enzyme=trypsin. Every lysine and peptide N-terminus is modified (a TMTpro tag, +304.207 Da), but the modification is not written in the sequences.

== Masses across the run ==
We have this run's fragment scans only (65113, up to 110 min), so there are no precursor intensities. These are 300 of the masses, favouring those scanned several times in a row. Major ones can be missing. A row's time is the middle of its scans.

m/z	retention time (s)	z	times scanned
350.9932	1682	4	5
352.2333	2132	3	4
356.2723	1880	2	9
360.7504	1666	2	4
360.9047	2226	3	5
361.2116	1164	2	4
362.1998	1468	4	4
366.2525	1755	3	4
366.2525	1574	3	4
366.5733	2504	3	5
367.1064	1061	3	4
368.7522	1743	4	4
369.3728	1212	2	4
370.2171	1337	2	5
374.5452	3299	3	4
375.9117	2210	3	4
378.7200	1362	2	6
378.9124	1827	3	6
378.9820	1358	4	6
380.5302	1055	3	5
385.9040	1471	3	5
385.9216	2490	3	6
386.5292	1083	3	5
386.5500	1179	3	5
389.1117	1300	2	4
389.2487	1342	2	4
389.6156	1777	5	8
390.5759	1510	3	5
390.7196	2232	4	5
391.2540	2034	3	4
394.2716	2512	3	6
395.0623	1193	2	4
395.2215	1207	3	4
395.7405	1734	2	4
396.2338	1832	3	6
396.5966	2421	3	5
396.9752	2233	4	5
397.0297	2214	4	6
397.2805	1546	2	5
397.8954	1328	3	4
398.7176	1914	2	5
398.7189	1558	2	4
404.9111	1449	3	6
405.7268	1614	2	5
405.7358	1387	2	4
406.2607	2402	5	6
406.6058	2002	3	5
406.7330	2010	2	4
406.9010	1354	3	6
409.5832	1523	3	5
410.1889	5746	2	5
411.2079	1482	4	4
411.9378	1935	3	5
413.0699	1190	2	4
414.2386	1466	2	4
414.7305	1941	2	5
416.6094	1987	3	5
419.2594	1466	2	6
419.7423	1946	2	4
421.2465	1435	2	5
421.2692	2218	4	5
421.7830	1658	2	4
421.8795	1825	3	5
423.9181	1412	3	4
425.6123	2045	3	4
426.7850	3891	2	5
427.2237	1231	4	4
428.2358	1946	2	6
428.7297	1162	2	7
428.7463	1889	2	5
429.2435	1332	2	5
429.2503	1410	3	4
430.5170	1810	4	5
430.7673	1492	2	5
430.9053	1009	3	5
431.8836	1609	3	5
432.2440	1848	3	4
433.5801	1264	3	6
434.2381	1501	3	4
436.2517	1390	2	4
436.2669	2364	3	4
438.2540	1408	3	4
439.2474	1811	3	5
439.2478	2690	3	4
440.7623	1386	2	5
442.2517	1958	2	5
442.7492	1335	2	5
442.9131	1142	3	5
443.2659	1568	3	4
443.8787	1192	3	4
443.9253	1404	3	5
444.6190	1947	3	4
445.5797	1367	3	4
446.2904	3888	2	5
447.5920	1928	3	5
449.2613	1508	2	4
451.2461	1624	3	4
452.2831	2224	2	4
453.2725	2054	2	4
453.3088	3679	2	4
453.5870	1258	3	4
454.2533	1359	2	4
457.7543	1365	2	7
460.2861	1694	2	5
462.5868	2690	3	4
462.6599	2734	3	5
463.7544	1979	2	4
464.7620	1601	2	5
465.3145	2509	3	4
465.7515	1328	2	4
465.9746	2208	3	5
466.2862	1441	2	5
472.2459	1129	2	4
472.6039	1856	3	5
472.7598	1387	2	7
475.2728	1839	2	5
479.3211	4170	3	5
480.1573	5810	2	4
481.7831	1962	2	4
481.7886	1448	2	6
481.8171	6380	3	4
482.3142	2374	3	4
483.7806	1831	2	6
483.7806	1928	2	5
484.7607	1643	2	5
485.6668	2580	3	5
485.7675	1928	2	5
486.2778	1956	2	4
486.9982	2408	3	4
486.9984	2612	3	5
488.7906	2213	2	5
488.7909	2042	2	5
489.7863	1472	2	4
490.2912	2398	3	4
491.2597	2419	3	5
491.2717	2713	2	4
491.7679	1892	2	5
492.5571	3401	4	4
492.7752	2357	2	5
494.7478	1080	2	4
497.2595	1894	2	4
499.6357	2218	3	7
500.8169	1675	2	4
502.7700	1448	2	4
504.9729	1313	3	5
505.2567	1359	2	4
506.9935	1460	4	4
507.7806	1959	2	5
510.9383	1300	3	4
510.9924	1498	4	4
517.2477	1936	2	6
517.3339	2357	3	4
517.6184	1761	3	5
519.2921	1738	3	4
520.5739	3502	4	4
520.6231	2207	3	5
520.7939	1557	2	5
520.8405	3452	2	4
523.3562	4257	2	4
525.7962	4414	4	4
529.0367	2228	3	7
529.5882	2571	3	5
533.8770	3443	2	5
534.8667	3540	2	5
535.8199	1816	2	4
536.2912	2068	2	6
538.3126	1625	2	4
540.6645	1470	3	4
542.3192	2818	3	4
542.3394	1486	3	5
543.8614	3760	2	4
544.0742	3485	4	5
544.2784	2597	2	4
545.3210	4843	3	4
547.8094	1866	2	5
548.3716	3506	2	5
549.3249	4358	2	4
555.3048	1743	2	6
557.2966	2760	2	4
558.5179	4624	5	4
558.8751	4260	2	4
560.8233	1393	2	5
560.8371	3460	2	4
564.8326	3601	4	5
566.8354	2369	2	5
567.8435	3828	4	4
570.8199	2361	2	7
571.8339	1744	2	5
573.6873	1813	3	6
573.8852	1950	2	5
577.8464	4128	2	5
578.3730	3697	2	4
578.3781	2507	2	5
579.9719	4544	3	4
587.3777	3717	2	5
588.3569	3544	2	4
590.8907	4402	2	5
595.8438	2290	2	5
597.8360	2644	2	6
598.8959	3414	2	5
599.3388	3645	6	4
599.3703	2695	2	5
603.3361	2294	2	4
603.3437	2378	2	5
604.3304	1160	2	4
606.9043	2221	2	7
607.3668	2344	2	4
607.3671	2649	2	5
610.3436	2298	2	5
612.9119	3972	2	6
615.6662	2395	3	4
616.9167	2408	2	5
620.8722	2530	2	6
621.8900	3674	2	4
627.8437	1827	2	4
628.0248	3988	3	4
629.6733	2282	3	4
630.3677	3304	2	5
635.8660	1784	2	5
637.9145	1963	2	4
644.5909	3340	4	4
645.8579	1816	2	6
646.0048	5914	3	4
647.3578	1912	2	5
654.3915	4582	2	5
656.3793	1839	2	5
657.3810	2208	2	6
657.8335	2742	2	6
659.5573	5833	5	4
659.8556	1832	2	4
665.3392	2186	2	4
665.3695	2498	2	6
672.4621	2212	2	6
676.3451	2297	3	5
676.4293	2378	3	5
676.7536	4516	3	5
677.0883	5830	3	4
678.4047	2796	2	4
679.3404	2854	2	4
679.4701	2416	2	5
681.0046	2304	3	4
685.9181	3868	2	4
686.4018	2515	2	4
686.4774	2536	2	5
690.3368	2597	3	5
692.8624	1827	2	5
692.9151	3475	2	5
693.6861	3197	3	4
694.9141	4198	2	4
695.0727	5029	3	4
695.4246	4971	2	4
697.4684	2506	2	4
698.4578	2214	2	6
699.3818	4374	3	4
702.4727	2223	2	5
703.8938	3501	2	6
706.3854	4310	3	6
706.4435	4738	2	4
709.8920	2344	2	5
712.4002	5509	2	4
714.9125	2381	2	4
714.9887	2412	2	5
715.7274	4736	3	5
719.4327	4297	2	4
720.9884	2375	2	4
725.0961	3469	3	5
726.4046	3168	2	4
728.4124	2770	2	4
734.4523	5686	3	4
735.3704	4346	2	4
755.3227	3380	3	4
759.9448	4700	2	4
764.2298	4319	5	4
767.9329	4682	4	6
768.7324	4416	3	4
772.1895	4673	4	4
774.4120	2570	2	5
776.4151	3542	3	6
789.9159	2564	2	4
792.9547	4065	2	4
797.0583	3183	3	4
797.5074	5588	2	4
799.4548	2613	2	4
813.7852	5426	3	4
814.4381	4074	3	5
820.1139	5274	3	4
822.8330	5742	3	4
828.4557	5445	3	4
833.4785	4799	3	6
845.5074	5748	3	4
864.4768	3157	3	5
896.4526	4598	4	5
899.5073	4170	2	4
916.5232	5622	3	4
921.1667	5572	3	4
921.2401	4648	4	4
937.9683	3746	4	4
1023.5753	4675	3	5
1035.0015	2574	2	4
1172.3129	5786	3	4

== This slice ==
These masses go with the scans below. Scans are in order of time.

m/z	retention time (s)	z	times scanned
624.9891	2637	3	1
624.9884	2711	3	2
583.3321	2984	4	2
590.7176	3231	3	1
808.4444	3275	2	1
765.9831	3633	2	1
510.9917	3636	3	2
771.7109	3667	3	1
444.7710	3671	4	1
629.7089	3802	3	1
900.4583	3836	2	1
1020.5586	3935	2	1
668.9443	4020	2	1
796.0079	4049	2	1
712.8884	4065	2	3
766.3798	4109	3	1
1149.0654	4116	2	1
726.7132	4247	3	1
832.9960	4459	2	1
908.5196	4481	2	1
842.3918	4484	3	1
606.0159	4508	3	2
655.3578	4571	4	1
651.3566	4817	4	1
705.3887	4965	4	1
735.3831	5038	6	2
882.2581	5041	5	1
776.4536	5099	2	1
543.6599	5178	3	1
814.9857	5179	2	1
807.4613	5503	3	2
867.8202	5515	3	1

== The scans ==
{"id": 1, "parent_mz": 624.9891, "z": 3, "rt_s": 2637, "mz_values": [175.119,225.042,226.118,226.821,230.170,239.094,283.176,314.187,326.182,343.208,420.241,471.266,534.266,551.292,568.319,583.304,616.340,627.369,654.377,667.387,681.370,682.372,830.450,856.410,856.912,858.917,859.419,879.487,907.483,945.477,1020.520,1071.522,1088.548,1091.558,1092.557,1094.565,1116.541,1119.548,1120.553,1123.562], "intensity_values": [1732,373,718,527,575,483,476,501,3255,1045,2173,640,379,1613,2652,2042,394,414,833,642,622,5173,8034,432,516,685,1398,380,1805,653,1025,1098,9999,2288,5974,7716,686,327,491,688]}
Fragment ions: y1 (175.119) | y5++ (314.187) | y4 (471.266) | y5 (627.369) | y9 (1120.553)
Putative peptide: Q[Deamidated]TAFSQYDRPQAR
Confidence in the match: 25%
Runners-up: QTAFSQ[Deamidated]YDRPQAR (15%)

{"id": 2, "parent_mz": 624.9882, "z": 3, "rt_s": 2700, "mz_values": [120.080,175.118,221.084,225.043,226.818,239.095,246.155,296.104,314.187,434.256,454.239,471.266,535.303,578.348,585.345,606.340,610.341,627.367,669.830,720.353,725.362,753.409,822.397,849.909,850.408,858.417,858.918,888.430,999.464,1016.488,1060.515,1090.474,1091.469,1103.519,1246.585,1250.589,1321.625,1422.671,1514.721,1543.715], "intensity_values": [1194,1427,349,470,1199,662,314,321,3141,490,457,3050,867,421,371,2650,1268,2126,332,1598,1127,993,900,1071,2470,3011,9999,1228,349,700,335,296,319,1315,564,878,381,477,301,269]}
Fragment ions: Imm-F (120.080) | y1 (175.118) | y2 (246.155) | y5++ (314.187) | b1 (434.256) | y4-NH3 (454.239) | y4 (471.266) | b2 (535.303) | a3 (578.348) | b3 (606.340) | y5-NH3 (610.341) | y5 (627.367) | y11++ (669.830) | y12++ (720.353) | y6-NH3 (725.362) | b4 (753.409) | y7-NH3 (888.430) | y8-NH3 (1016.488) | y9-NH3 (1103.519) | b8 (1246.585) | y10-NH3 (1250.589) | y11-NH3 (1321.625) | y12-NH3 (1422.671)
Putative peptide: Q[Deamidated]TAFSQYDRPQAR
Confidence in the match: 99%

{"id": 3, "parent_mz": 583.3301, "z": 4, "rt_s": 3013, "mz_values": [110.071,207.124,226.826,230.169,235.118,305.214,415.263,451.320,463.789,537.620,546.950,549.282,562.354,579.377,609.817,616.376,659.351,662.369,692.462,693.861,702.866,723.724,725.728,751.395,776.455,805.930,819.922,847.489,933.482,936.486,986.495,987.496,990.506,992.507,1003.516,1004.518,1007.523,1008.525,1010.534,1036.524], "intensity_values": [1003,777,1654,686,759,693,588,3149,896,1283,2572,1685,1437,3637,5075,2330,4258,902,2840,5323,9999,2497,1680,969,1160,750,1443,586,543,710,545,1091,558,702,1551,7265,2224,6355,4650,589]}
Fragment ions: Imm-H (110.071) | PH-CO internal (207.124) | PH internal (235.118) | whole tag (305.214) | y4++ (415.263) | y1 (451.320) | y5++ (463.789) | b12+++ (546.950) | y2-NH3 (562.354) | y2 (579.377) | b8++ (609.817) | b9++ (659.351) | y3 (692.462) | b10-H2O++ (693.861) | b10++ (702.866) | b11++ (751.395) | b12++ (819.922)
Putative peptide: VAEREEEAVSPHLQK
Confidence in the match: 99%

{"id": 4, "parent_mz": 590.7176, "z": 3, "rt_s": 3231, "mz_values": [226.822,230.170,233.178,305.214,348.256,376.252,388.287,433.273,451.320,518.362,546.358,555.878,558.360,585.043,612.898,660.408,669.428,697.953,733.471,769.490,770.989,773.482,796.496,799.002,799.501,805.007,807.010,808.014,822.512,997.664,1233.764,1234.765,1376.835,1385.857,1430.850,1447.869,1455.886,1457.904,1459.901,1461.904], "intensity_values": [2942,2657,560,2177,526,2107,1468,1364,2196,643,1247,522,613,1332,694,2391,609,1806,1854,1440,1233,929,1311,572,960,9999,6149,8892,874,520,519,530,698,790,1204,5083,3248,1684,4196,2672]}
Fragment ions: whole tag (305.214) | a1 (348.256) | b1 (376.252) | b2 (433.273) | y1 (451.320) | a3 (518.362) | b3 (546.358) | y4++ (555.878) | prec-NH3+++ (585.043) | y5++ (612.898) | y7++ (697.953) | b5 (773.482) | y3 (997.664)
Putative peptide: AGINLNKK
Confidence in the match: 99%

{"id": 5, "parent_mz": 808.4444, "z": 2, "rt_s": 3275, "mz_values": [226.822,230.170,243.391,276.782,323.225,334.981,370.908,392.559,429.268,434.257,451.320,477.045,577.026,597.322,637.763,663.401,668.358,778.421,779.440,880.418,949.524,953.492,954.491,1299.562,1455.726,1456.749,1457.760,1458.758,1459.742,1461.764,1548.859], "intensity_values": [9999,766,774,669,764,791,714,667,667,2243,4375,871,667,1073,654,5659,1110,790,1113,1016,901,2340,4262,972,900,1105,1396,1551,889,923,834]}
Fragment ions: b1 (434.257) | y1 (451.320) | b2 (597.322) | y3 (663.401) | b3 (668.358) | y4 (778.421) | b6 (953.492)
Putative peptide: EYAGIDPDK
Confidence in the match: 99%

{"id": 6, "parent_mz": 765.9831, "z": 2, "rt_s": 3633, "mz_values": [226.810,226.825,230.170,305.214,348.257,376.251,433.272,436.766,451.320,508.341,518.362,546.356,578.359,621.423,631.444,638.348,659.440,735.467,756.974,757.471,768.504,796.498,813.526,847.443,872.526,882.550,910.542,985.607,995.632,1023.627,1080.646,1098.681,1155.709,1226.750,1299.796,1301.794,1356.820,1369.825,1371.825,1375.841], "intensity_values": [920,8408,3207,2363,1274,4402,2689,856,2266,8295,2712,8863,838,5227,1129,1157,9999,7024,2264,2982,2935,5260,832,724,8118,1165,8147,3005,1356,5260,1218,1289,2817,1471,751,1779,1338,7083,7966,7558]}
Fragment ions: whole tag (305.214) | a1 (348.257) | b1 (376.251) | b2 (433.272) | y5++ (436.766) | y1 (451.320) | y2 (508.341) | a3 (518.362) | b3 (546.356) | y8++ (578.359) | y3 (621.423) | a4 (631.444) | b4 (659.440) | y4 (735.467) | prec-H2O++ (756.974) | prec-NH3++ (757.471) | a5 (768.504) | b5 (796.498) | y5 (872.526) | a6 (882.550) | b6 (910.542) | y6 (985.607) | a7 (995.632) | b7 (1023.627) | b8 (1080.646) | y8 (1155.709)
Putative peptide: AGLLHNIGK
Confidence in the match: 99%

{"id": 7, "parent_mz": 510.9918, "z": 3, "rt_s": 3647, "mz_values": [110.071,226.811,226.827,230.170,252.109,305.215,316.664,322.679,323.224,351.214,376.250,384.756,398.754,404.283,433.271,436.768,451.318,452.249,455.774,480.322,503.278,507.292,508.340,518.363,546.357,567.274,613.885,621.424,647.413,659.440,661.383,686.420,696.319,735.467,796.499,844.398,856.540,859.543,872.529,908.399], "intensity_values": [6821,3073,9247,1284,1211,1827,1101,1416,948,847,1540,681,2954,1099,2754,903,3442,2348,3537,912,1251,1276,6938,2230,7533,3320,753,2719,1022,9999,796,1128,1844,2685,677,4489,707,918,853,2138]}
Same neutral mass as scan 6, in a different charge state and at about the same time. The peaks in common include that scan's b4, b5, y1, y2, y3, y4, y5 and y5++.
Fragment ions: Imm-H (110.071) | HN internal (252.109) | whole tag (305.215) | b1 (376.250) | b5++ (398.754) | b2 (433.271) | y5++ (436.768) | y1 (451.318) | b6++ (455.774) | y2 (508.340) | a3 (518.363) | b3 (546.357) | y3 (621.424) | b4 (659.440) | y4 (735.467) | b5 (796.499) | y5 (872.529)
Putative peptide: AGLLHNIGK
Confidence in the match: 99%

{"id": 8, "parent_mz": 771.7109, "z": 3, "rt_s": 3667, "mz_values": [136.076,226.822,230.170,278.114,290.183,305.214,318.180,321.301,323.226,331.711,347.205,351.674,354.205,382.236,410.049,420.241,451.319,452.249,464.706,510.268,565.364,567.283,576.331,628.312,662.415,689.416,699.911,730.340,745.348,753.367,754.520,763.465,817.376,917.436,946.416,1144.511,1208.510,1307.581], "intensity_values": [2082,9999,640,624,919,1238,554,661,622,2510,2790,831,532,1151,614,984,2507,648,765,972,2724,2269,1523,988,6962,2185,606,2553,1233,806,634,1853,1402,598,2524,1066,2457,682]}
Fragment ions: Imm-Y (136.076) | whole tag (305.214) | y3++ (331.711) | y4++ (382.236) | y1 (451.319) | b1 (452.249) | y2 (565.364) | b2 (567.283) | y3 (662.415) | b3 (730.340) | y4 (763.465) | b4 (817.376) | b5 (946.416) | b7-CH4SO (1144.511) | b7 (1208.510) | b8 (1307.581)
Putative peptide: M[Oxidation]DYSEFDVGGETPNK
Confidence in the match: 99%

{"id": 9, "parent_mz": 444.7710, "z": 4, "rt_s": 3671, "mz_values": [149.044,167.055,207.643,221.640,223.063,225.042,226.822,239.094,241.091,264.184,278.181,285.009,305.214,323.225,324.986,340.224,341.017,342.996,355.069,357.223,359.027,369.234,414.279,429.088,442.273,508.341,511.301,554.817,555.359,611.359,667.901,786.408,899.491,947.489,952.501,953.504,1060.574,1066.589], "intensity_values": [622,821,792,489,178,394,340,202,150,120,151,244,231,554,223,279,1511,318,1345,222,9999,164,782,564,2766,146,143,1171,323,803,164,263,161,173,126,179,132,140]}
Fragment ions: no ion series assigned
Putative peptide: no peptide assigned

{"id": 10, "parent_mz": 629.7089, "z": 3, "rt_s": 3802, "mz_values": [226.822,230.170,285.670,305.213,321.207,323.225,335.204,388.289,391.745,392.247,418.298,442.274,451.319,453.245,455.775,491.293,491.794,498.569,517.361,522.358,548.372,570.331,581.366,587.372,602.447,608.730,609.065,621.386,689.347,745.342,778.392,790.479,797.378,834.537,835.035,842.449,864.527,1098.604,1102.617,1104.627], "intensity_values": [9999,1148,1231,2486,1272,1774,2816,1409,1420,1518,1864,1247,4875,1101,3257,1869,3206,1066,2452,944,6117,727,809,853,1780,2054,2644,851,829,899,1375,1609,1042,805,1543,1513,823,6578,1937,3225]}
Fragment ions: b2++ (285.670) | whole tag (305.213) | b3++ (335.204) | b4++ (391.745) | b1 (442.274) | y1 (451.319) | b5++ (455.775) | b6++ (491.293) | y2 (548.372) | b2 (570.331)
Putative peptide: HQVLQAMNLPK
Confidence in the match: 99%

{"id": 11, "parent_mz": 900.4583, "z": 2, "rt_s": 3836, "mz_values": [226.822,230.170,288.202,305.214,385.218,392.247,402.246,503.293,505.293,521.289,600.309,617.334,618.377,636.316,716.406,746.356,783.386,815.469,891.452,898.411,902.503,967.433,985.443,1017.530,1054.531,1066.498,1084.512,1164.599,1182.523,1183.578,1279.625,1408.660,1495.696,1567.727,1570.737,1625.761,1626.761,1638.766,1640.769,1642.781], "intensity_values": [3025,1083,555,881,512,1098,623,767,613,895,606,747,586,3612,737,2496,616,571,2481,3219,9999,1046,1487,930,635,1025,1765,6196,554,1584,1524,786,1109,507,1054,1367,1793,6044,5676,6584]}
Fragment ions: y2 (288.202) | whole tag (305.214) | y3-NH3 (385.218) | b1 (392.247) | y3 (402.246) | y4 (503.293) | b2 (521.289) | y5-NH3 (600.309) | y5 (617.334) | b3 (636.316) | y6 (716.406) | b4 (783.386) | y7 (815.469) | prec-H2O++ (891.452) | b5 (898.411) | y8 (902.503) | b6-H2O (967.433) | b6 (985.443) | y9 (1017.530) | b7-H2O (1066.498) | b7 (1084.512) | y10 (1164.599) | b8 (1183.578) | y11 (1279.625) | y12 (1408.660) | b11-NH3 (1495.696)
Putative peptide: SEDFDSVVNTNLR
Confidence in the match: 99%
Looks chimeric with: EAIASYDWAENAR, charge 2, m/z 900.45; its peaks: b2 (505.293) | b3 (618.377) | y6 (746.356) | b7 (1054.531) | y10 (1182.523)

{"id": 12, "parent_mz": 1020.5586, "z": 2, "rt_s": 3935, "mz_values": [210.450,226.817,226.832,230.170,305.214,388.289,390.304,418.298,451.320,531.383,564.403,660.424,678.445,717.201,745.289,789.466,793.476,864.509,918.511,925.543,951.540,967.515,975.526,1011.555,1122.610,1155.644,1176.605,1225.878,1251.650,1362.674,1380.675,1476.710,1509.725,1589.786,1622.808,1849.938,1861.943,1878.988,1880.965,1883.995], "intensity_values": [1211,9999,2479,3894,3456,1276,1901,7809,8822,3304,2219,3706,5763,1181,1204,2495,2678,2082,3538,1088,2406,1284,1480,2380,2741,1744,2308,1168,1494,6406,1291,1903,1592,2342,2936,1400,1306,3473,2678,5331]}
Fragment ions: whole tag (305.214) | a1 (390.304) | b1 (418.298) | y1 (451.320) | b2 (531.383) | y2 (564.403) | b3 (660.424) | y3 (678.445) | b4 (789.466) | y4 (793.476) | y5 (864.509) | b5 (918.511) | y6 (951.540) | b6 (975.526) | prec-H2O++ (1011.555) | y8 (1122.610) | b8 (1176.605) | y9 (1251.650) | b10 (1362.674) | y10 (1380.675) | b11 (1476.710) | y11 (1509.725) | b12 (1589.786) | y12 (1622.808)
Putative peptide: LLEEEGNSADNLK
Confidence in the match: 99%

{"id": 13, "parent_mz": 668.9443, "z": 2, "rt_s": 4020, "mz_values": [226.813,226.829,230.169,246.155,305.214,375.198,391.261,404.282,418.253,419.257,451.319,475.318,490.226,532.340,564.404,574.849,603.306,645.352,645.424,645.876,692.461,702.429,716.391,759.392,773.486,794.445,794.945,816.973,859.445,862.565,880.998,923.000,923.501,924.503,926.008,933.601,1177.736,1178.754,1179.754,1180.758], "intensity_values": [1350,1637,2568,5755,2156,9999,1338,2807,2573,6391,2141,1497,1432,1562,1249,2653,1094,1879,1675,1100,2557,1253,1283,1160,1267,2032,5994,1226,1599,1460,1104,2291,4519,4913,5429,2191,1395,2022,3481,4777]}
Fragment ions: whole tag (305.214) | y1 (451.319) | b2 (475.318) | b3 (532.340) | y2 (564.404) | b4 (645.424) | y4 (692.461) | b6 (773.486) | y6 (862.565)
Putative peptide: LGGLAGLK
Confidence in the match: 65%
Looks chimeric with: NPEVDKLIDEAR, charge 3, m/z 669.72; its peaks: y2 (246.155) | y3 (375.198) | y4 (490.226) | y5 (603.306) | b3 (645.352) | y6 (716.391) | b5 (859.445)

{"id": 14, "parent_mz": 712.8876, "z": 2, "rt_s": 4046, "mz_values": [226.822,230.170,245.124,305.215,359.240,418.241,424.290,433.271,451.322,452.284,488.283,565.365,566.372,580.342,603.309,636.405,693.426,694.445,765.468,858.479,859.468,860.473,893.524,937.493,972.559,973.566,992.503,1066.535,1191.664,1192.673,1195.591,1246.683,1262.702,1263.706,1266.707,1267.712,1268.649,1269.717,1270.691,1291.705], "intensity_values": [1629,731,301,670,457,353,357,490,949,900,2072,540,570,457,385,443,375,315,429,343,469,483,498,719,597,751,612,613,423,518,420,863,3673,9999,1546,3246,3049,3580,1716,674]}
Fragment ions: whole tag (305.215) | y3 (359.240) | b1 (433.271) | y4 (488.283) | b2 (580.342) | y5 (603.309) | b3 (693.426) | b5 (937.493) | y8 (992.503) | b6 (1066.535)
Putative peptide: QFLEDELAR
Confidence in the match: 90%

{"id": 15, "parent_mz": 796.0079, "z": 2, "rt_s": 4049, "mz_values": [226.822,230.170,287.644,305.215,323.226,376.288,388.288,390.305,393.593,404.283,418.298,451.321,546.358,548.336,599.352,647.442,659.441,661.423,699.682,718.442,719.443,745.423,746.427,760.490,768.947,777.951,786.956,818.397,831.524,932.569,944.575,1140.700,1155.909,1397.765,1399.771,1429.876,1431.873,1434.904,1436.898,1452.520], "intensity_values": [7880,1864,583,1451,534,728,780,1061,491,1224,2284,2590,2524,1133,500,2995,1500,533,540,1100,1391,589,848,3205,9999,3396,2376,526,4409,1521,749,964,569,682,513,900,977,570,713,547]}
Fragment ions: whole tag (305.215) | a1 (390.305) | b1 (418.298) | y1 (451.321) | b2 (546.358) | y3 (647.442) | b3 (659.441) | b4 (760.490) | y5 (831.524) | y6 (932.569) | b6 (944.575) | b8 (1140.700)
Putative peptide: LQLTPSPVK
Confidence in the match: 99%

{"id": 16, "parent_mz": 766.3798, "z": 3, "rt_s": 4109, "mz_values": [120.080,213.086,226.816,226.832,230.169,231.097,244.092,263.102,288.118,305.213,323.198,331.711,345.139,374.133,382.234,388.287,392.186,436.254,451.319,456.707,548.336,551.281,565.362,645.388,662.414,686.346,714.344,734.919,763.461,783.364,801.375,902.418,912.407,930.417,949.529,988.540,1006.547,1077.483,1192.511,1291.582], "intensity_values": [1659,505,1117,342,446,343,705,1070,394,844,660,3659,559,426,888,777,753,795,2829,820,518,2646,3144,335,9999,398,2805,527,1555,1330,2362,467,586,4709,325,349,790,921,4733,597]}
Against scan 8, this peptide measures about 15.99 Da lighter. The peaks in common include scan 8's y1, y2, y3, y3++, y4 and y4++. Shifted by that mass: that scan's b1 to 436.254, b2 to 551.281, b3 to 714.344, b4 to 801.375, b5 to 930.417.
Fragment ions: Imm-F (120.080) | ET-H2O internal (213.086) | ET internal (231.097) | GGE internal (244.092) | FD internal (263.102) | GET internal (288.118) | whole tag (305.213) | y3-NH3++ (323.198) | y3++ (331.711) | GGET internal (345.139) | y4++ (382.234) | b1 (436.254) | y1 (451.319) | y2-NH3 (548.336) | b2 (551.281) | y2 (565.362) | y3-NH3 (645.388) | y3 (662.414) | a3 (686.346) | b3 (714.344) | y4 (763.461) | b4-H2O (783.364) | b4 (801.375) | a5 (902.418) | b5-H2O (912.407) | b5 (930.417) | y6 (949.529) | y7-H2O (988.540) | y7 (1006.547) | b6 (1077.483) | b7 (1192.511) | b8 (1291.582)
Putative peptide: MDYSEFDVGGETPNK
Confidence in the match: 99%

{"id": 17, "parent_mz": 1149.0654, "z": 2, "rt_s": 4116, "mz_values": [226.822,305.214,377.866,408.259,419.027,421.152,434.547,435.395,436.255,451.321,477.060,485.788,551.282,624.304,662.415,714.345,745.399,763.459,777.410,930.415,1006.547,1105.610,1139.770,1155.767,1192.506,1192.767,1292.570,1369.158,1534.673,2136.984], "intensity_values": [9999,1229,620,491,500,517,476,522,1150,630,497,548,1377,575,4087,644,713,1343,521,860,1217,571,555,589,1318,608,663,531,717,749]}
Same neutral mass as scan 16, at another charge and at about the same time. Recurring here: that scan's b2, b3, b5, b7, y1, y3, y4 and y7.
Fragment ions: whole tag (305.214) | a1 (408.259) | b1 (436.255) | y1 (451.321) | b2 (551.282) | y3 (662.415) | b3 (714.345) | y4 (763.459) | b5 (930.415) | y7 (1006.547) | y8 (1105.610) | b7 (1192.506) | b11 (1534.673)
Putative peptide: MDYSEFDVGGETPNK
Confidence in the match: 99%

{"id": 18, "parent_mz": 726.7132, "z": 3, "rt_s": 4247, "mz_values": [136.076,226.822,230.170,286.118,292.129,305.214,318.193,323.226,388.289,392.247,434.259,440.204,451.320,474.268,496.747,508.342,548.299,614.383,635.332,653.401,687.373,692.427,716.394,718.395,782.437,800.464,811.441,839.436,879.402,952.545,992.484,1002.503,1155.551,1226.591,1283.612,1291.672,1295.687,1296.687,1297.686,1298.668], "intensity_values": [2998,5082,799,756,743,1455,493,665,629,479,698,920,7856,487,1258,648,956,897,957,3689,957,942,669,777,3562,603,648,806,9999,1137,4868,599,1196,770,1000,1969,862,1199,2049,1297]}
Fragment ions: Imm-Y (136.076) | YAG internal (292.129) | whole tag (305.214) | b1 (434.259) | y1 (451.320) | b2 (548.299) | b3 (635.332) | y2 (653.401) | y3 (782.437) | b5 (879.402) | y5 (952.545) | b6 (992.484) | b7 (1155.551) | b8 (1226.591) | b9 (1283.612)
Putative peptide: ENSEDIYAGIEW[Oxidation]K
Confidence in the match: 90%

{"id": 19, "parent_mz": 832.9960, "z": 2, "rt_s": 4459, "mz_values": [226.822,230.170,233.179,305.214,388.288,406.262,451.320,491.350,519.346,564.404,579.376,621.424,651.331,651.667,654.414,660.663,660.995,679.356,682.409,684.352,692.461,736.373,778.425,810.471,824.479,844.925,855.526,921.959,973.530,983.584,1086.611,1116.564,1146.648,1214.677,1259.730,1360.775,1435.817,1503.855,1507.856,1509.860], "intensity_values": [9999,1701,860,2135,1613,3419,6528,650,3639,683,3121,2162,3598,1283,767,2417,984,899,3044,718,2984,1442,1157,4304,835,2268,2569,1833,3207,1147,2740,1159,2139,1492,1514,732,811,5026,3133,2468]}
Fragment ions: whole tag (305.214) | b1 (406.262) | y1 (451.320) | a2 (491.350) | b2 (519.346) | y2 (579.376) | a3 (654.414) | b3 (682.409) | y3 (692.461) | b4 (810.471) | prec-NH3++ (824.479) | y4 (855.526) | b5 (973.530) | y5 (983.584) | b6 (1086.611) | y6 (1146.648) | b7 (1214.677) | y7 (1259.730)
Putative peptide: TIYQYLQK
Confidence in the match: 99%

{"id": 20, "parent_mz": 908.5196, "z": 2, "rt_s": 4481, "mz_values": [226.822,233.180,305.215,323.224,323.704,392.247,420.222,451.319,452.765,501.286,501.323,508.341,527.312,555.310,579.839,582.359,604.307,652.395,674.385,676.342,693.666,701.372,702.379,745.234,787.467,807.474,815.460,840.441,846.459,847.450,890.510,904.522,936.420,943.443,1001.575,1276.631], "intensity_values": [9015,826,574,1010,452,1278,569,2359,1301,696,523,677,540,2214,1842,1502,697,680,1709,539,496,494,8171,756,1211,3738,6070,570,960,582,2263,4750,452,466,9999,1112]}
Fragment ions: whole tag (305.215) | b1 (392.247) | PPPQ internal (420.222) | y1 (451.319) | y5++ (452.765) | y6++ (501.286) | a2 (527.312) | b2 (555.310) | y2 (582.359) | a3 (674.385) | b3 (702.379) | a4 (787.467) | y4 (807.474) | b4 (815.460) | y5 (904.522) | y6 (1001.575)
Putative peptide: SYFIPPPQMK
Confidence in the match: 99%

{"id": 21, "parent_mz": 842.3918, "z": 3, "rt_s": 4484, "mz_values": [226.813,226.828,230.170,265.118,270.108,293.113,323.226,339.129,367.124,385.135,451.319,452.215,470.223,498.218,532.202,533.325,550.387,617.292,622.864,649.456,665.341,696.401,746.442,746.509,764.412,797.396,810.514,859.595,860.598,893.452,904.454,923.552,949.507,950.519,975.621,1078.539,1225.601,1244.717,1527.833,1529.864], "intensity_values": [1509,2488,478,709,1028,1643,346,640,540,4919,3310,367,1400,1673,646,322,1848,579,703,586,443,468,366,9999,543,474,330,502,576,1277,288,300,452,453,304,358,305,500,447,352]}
Fragment ions: b4 (665.341) | b5 (764.412) | b6 (893.452) | y10 (1078.539) | y11 (1225.601)
Putative peptide: SGDTVEM[Oxidation]EMFNAQGESIFGR
Confidence in the match: 45%
Runners-up: SGDTVEMEM[Oxidation]FNAQGESIFGR (40%)

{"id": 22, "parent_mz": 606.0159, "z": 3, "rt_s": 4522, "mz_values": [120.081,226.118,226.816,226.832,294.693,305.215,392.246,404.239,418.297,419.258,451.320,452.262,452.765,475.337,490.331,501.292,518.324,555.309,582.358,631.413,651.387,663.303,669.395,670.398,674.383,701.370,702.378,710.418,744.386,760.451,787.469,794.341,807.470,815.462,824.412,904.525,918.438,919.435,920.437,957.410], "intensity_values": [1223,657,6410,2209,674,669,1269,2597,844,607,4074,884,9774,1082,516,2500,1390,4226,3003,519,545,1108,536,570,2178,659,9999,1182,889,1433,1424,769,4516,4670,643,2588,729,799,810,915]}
Same neutral mass as scan 20, at another charge. Recurring here: that scan's b3, b4, y1, y2, y4, y5, y5++ and y6++.
Fragment ions: Imm-F (120.081) | PQ internal (226.118) | whole tag (305.215) | b1 (392.246) | y4++ (404.239) | y1 (451.320) | y5++ (452.765) | y6++ (501.292) | b2 (555.309) | y2 (582.358) | a3 (674.383) | b3 (702.378) | y3 (710.418) | a4 (787.469) | y4 (807.470) | b4 (815.462) | y5 (904.525)
Putative peptide: SYFIPPPQMK
Confidence in the match: 99%

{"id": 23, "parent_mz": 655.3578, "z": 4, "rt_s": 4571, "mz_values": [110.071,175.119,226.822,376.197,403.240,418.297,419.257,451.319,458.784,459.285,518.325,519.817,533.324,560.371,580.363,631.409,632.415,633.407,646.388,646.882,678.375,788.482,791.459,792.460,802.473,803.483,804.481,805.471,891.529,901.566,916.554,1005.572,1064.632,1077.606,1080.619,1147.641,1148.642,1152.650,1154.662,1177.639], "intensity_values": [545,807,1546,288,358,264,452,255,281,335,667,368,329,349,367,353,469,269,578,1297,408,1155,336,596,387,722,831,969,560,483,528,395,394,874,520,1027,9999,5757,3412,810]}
Fragment ions: Imm-H (110.071) | y4++ (403.240) | b1 (418.297) | y1 (451.319) | b7++ (519.817) | b3 (560.371) | y2 (580.363) | b5 (788.482) | y4 (805.471) | b6 (901.566)
Putative peptide: LAALDLHAYWM[Oxidation]AHPQEK
Confidence in the match: 90%

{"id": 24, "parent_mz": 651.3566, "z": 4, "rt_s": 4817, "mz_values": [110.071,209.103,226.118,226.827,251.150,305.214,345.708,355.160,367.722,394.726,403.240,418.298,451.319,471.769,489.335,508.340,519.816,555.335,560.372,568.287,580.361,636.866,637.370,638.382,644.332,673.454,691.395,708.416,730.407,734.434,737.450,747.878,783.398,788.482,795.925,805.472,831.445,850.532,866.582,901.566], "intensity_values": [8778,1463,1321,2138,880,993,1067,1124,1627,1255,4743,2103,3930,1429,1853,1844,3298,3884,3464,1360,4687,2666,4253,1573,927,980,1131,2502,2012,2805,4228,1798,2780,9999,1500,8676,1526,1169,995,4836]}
Relative to scan 23, the neutral mass is about 16.00 Da lighter. The peaks in common include that scan's b3, b5, b6, b7++, y1, y2, y4 and y4++.
Fragment ions: Imm-H (110.071) | HA internal (209.103) | PQ internal (226.118) | LH internal (251.150) | whole tag (305.214) | y3-H2O++ (345.708) | PQE internal (355.160) | y4-NH3++ (394.726) | y4++ (403.240) | b1 (418.298) | y1 (451.319) | y5++ (471.769) | b2 (489.335) | b7++ (519.816) | b8++ (555.335) | b3 (560.372) | y2 (580.361) | b9++ (636.866) | b4 (673.454) | y3-NH3 (691.395) | y3 (708.416) | b5 (788.482) | y4 (805.472) | b6 (901.566)
Putative peptide: LAALDLHAYWMAHPQEK
Confidence in the match: 99%

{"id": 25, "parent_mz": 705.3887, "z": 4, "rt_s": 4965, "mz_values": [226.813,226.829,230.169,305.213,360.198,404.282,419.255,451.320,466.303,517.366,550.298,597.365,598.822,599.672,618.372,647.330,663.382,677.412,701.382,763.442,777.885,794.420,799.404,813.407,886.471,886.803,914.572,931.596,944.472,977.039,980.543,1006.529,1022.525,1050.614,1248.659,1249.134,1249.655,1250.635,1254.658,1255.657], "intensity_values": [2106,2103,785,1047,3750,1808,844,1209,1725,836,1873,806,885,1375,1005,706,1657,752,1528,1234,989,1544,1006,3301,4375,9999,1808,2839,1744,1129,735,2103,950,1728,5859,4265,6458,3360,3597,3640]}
Fragment ions: whole tag (305.213) | b1 (419.255) | y5++ (466.303) | b2 (550.298) | y7++ (597.365) | y12+++ (599.672) | b8++ (647.330) | b3 (663.382) | y10++ (763.442) | b10++ (777.885) | b4 (794.420) | b11++ (813.407) | y5-NH3 (914.572) | y5 (931.596) | b13++ (944.472) | b6 (1022.525)
Putative peptide: NMLMLDRDFNAYVPNLKR
Confidence in the match: 99%

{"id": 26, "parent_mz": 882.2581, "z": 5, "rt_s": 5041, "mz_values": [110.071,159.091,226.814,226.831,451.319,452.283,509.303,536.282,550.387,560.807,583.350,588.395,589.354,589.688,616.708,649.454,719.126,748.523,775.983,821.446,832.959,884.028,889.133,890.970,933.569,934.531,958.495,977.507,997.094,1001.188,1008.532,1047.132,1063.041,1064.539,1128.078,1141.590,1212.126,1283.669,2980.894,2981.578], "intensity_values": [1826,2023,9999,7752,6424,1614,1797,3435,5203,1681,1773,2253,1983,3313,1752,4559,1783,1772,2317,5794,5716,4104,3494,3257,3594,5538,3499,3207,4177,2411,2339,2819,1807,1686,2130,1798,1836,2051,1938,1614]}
Fragment ions: Imm-H (110.071) | Imm-W (159.091) | b1 (452.283) | b2 (509.303) | y4 (536.282) | b5 (821.446) | y11++ (832.959) | b6 (934.531) | y14++ (1008.532) | b21++ (1128.078) | y19++ (1212.126)
Putative peptide: FGPTNIWDTAAGHAVAAAAGAHVHDWQGKPLDYTPR
Confidence in the match: 90%

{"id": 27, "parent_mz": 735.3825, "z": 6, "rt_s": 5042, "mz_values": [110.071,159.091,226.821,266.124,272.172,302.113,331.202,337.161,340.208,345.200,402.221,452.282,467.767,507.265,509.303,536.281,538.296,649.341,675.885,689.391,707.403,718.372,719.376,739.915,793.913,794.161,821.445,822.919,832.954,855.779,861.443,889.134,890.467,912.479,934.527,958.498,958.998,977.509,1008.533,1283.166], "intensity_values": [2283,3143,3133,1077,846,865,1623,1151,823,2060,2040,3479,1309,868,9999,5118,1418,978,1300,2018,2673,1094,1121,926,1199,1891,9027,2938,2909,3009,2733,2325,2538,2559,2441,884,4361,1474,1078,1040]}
The same neutral mass as scan 26, in a different charge state and at about the same time. Recurring here: that scan's b1, b2, b5, b6, y4, y11++ and y14++.
Fragment ions: Imm-H (110.071) | Imm-W (159.091) | AGH internal (266.124) | y2 (272.172) | WD internal (302.113) | AAGH internal (337.161) | b1 (452.282) | b2 (509.303) | y4 (536.281) | y9++ (675.885) | b4-H2O (689.391) | b4 (707.403) | y15+++ (718.372) | y10++ (739.915) | b5 (821.445) | y11++ (832.954) | y21+++ (855.779) | y7 (861.443) | y12++ (890.467) | y23+++ (912.479) | b6 (934.527) | y13++ (958.998) | y14++ (1008.533) | y21++ (1283.166)
Putative peptide: FGPTNIWDTAAGHAVAAAAGAHVHDWQGKPLDYTPR
Confidence in the match: 90%

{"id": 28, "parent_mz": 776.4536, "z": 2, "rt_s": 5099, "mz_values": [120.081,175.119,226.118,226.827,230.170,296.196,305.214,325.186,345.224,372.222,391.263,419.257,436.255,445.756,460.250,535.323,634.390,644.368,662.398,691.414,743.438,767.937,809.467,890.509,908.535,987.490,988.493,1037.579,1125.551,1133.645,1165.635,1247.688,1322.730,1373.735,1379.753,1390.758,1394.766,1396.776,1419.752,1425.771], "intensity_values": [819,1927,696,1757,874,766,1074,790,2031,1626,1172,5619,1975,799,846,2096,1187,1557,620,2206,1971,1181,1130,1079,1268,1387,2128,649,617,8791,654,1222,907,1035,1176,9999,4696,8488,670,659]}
Fragment ions: Imm-F (120.081) | y1 (175.119) | whole tag (305.214) | PQV internal (325.186) | a1 (391.263) | b1 (419.257) | b3 (644.368) | y5 (662.398) | b4 (743.438) | prec-NH3++ (767.937) | y6 (809.467) | b5 (890.509) | y7 (908.535) | b6 (1037.579) | y9 (1133.645) | b7 (1165.635)
Putative peptide: NPQVFFQVLR
Confidence in the match: 99%

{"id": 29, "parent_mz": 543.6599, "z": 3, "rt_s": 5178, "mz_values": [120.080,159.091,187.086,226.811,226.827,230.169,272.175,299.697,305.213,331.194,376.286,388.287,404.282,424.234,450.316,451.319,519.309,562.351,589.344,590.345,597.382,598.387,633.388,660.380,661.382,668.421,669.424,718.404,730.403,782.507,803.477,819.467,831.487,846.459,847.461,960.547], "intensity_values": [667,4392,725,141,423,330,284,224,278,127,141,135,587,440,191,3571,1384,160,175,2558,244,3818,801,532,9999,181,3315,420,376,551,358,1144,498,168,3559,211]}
Fragment ions: Imm-F (120.080) | Imm-W (159.091) | y2++ (299.697) | whole tag (305.213) | a1 (376.286) | b1 (404.282) | y1 (451.319) | b2 (519.309) | a3 (562.351) | b3 (590.345) | y2 (598.387) | a4 (633.388) | b4 (661.382) | y3 (669.424) | y4 (782.507) | a5 (819.467) | b5 (847.461) | b6 (960.547)
Putative peptide: VDAAWLAFK
Confidence in the match: 99%

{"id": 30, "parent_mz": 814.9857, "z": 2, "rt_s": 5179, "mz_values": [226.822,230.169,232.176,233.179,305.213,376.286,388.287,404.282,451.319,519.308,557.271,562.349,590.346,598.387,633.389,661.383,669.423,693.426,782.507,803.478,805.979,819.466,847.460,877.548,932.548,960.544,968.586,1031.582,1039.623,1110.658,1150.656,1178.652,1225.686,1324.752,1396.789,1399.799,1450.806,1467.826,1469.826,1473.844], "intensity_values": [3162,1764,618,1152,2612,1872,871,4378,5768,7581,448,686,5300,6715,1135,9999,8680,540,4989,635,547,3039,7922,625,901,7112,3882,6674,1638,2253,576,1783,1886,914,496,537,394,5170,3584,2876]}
Same neutral mass as scan 29, at another charge and at about the same time. Shared peaks include that scan's b3, b4, b5, b6, y1, y2, y3 and y4.
Fragment ions: whole tag (305.213) | a1 (376.286) | b1 (404.282) | y1 (451.319) | b2 (519.308) | a3 (562.349) | b3 (590.346) | y2 (598.387) | a4 (633.389) | b4 (661.383) | y3 (669.423) | y4 (782.507) | prec-H2O++ (805.979) | a5 (819.466) | b5 (847.460) | a6 (932.548) | b6 (960.544) | y5 (968.586) | b7 (1031.582) | y6 (1039.623) | y7 (1110.658) | a8 (1150.656) | b8 (1178.652) | y8 (1225.686)
Putative peptide: VDAAWLAFK
Confidence in the match: 99%

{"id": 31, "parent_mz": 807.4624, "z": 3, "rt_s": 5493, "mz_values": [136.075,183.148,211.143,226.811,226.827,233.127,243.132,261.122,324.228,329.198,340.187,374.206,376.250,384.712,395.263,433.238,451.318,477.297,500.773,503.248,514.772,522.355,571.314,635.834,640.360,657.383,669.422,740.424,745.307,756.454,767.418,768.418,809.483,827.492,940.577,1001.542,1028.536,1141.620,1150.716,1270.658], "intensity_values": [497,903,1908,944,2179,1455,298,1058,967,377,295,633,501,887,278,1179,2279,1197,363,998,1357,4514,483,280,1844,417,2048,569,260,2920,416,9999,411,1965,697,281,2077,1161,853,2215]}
Fragment ions: Imm-Y (136.075) | PL-CO internal (183.148) | PL internal (211.143) | PY-CO internal (233.127) | IE internal (243.132) | PY internal (261.122) | PLL internal (324.228) | IEP internal (340.187) | PYI internal (374.206) | b1 (376.250) | PLLA internal (395.263) | y1 (451.318) | b2 (477.297) | PYIE internal (503.248) | y2 (522.355) | b3 (640.360) | y3 (669.422) | a4 (740.424) | y4 (756.454) | b4 (768.418) | y5-H2O (809.483) | y5 (827.492) | y6 (940.577) | b6 (1028.536) | b7 (1141.620) | y8 (1150.716) | b8 (1270.658)
Putative peptide: ATYQPYIEPLLASFAK
Confidence in the match: 99%

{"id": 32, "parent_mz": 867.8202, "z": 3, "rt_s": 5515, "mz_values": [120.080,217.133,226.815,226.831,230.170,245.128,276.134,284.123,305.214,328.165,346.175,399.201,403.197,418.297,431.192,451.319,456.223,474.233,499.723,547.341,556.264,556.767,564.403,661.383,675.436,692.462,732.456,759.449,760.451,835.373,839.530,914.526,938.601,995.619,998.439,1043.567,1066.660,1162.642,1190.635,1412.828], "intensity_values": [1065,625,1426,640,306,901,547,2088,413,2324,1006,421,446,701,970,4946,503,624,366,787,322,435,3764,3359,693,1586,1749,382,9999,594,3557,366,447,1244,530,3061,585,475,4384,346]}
Fragment ions: Imm-F (120.080) | FP-CO internal (217.133) | FP internal (245.128) | FQ internal (276.134) | PGE internal (284.123) | whole tag (305.214) | PFT-H2O internal (328.165) | PFT internal (346.175) | b1 (418.297) | PGEF internal (431.192) | y1 (451.319) | PFTAG internal (474.233) | b2 (547.341) | y2 (564.403) | b3 (661.383) | y3-NH3 (675.436) | y3 (692.462) | a4 (732.456) | b4 (760.451) | y4 (839.530) | b6 (914.526) | y5 (938.601) | y6 (995.619) | b7 (1043.567) | y7 (1066.660) | a8 (1162.642) | b8 (1190.635)
Putative peptide: LENVPGEFPFTAGVFQLK
Confidence in the match: 99%

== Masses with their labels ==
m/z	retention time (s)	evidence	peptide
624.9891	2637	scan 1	Q[Deamidated]TAFSQYDRPQAR (only a guess)
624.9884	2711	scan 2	Q[Deamidated]TAFSQYDRPQAR
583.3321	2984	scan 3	VAEREEEAVSPHLQK
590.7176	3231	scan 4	AGINLNKK
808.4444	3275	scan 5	EYAGIDPDK
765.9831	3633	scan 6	AGLLHNIGK
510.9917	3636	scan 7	AGLLHNIGK
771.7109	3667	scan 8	M[Oxidation]DYSEFDVGGETPNK
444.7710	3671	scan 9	unlabelled
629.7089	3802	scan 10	HQVLQAMNLPK
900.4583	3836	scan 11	SEDFDSVVNTNLR
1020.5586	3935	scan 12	LLEEEGNSADNLK
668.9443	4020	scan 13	LGGLAGLK (uncertain)
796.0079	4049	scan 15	LQLTPSPVK
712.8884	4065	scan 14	QFLEDELAR
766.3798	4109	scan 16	MDYSEFDVGGETPNK
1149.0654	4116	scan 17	MDYSEFDVGGETPNK
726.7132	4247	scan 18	ENSEDIYAGIEW[Oxidation]K
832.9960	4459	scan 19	TIYQYLQK
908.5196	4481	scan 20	SYFIPPPQMK
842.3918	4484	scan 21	SGDTVEM[Oxidation]EMFNAQGESIFGR (site uncertain)
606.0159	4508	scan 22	SYFIPPPQMK
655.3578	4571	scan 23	LAALDLHAYWM[Oxidation]AHPQEK
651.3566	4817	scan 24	LAALDLHAYWMAHPQEK
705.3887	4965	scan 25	NMLMLDRDFNAYVPNLKR
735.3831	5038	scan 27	FGPTNIWDTAAGHAVAAAAGAHVHDWQGKPLDYTPR
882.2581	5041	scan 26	FGPTNIWDTAAGHAVAAAAGAHVHDWQGKPLDYTPR
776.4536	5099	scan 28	NPQVFFQVLR
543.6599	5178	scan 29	VDAAWLAFK
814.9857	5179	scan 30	VDAAWLAFK
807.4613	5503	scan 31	ATYQPYIEPLLASFAK
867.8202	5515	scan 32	LENVPGEFPFTAGVFQLK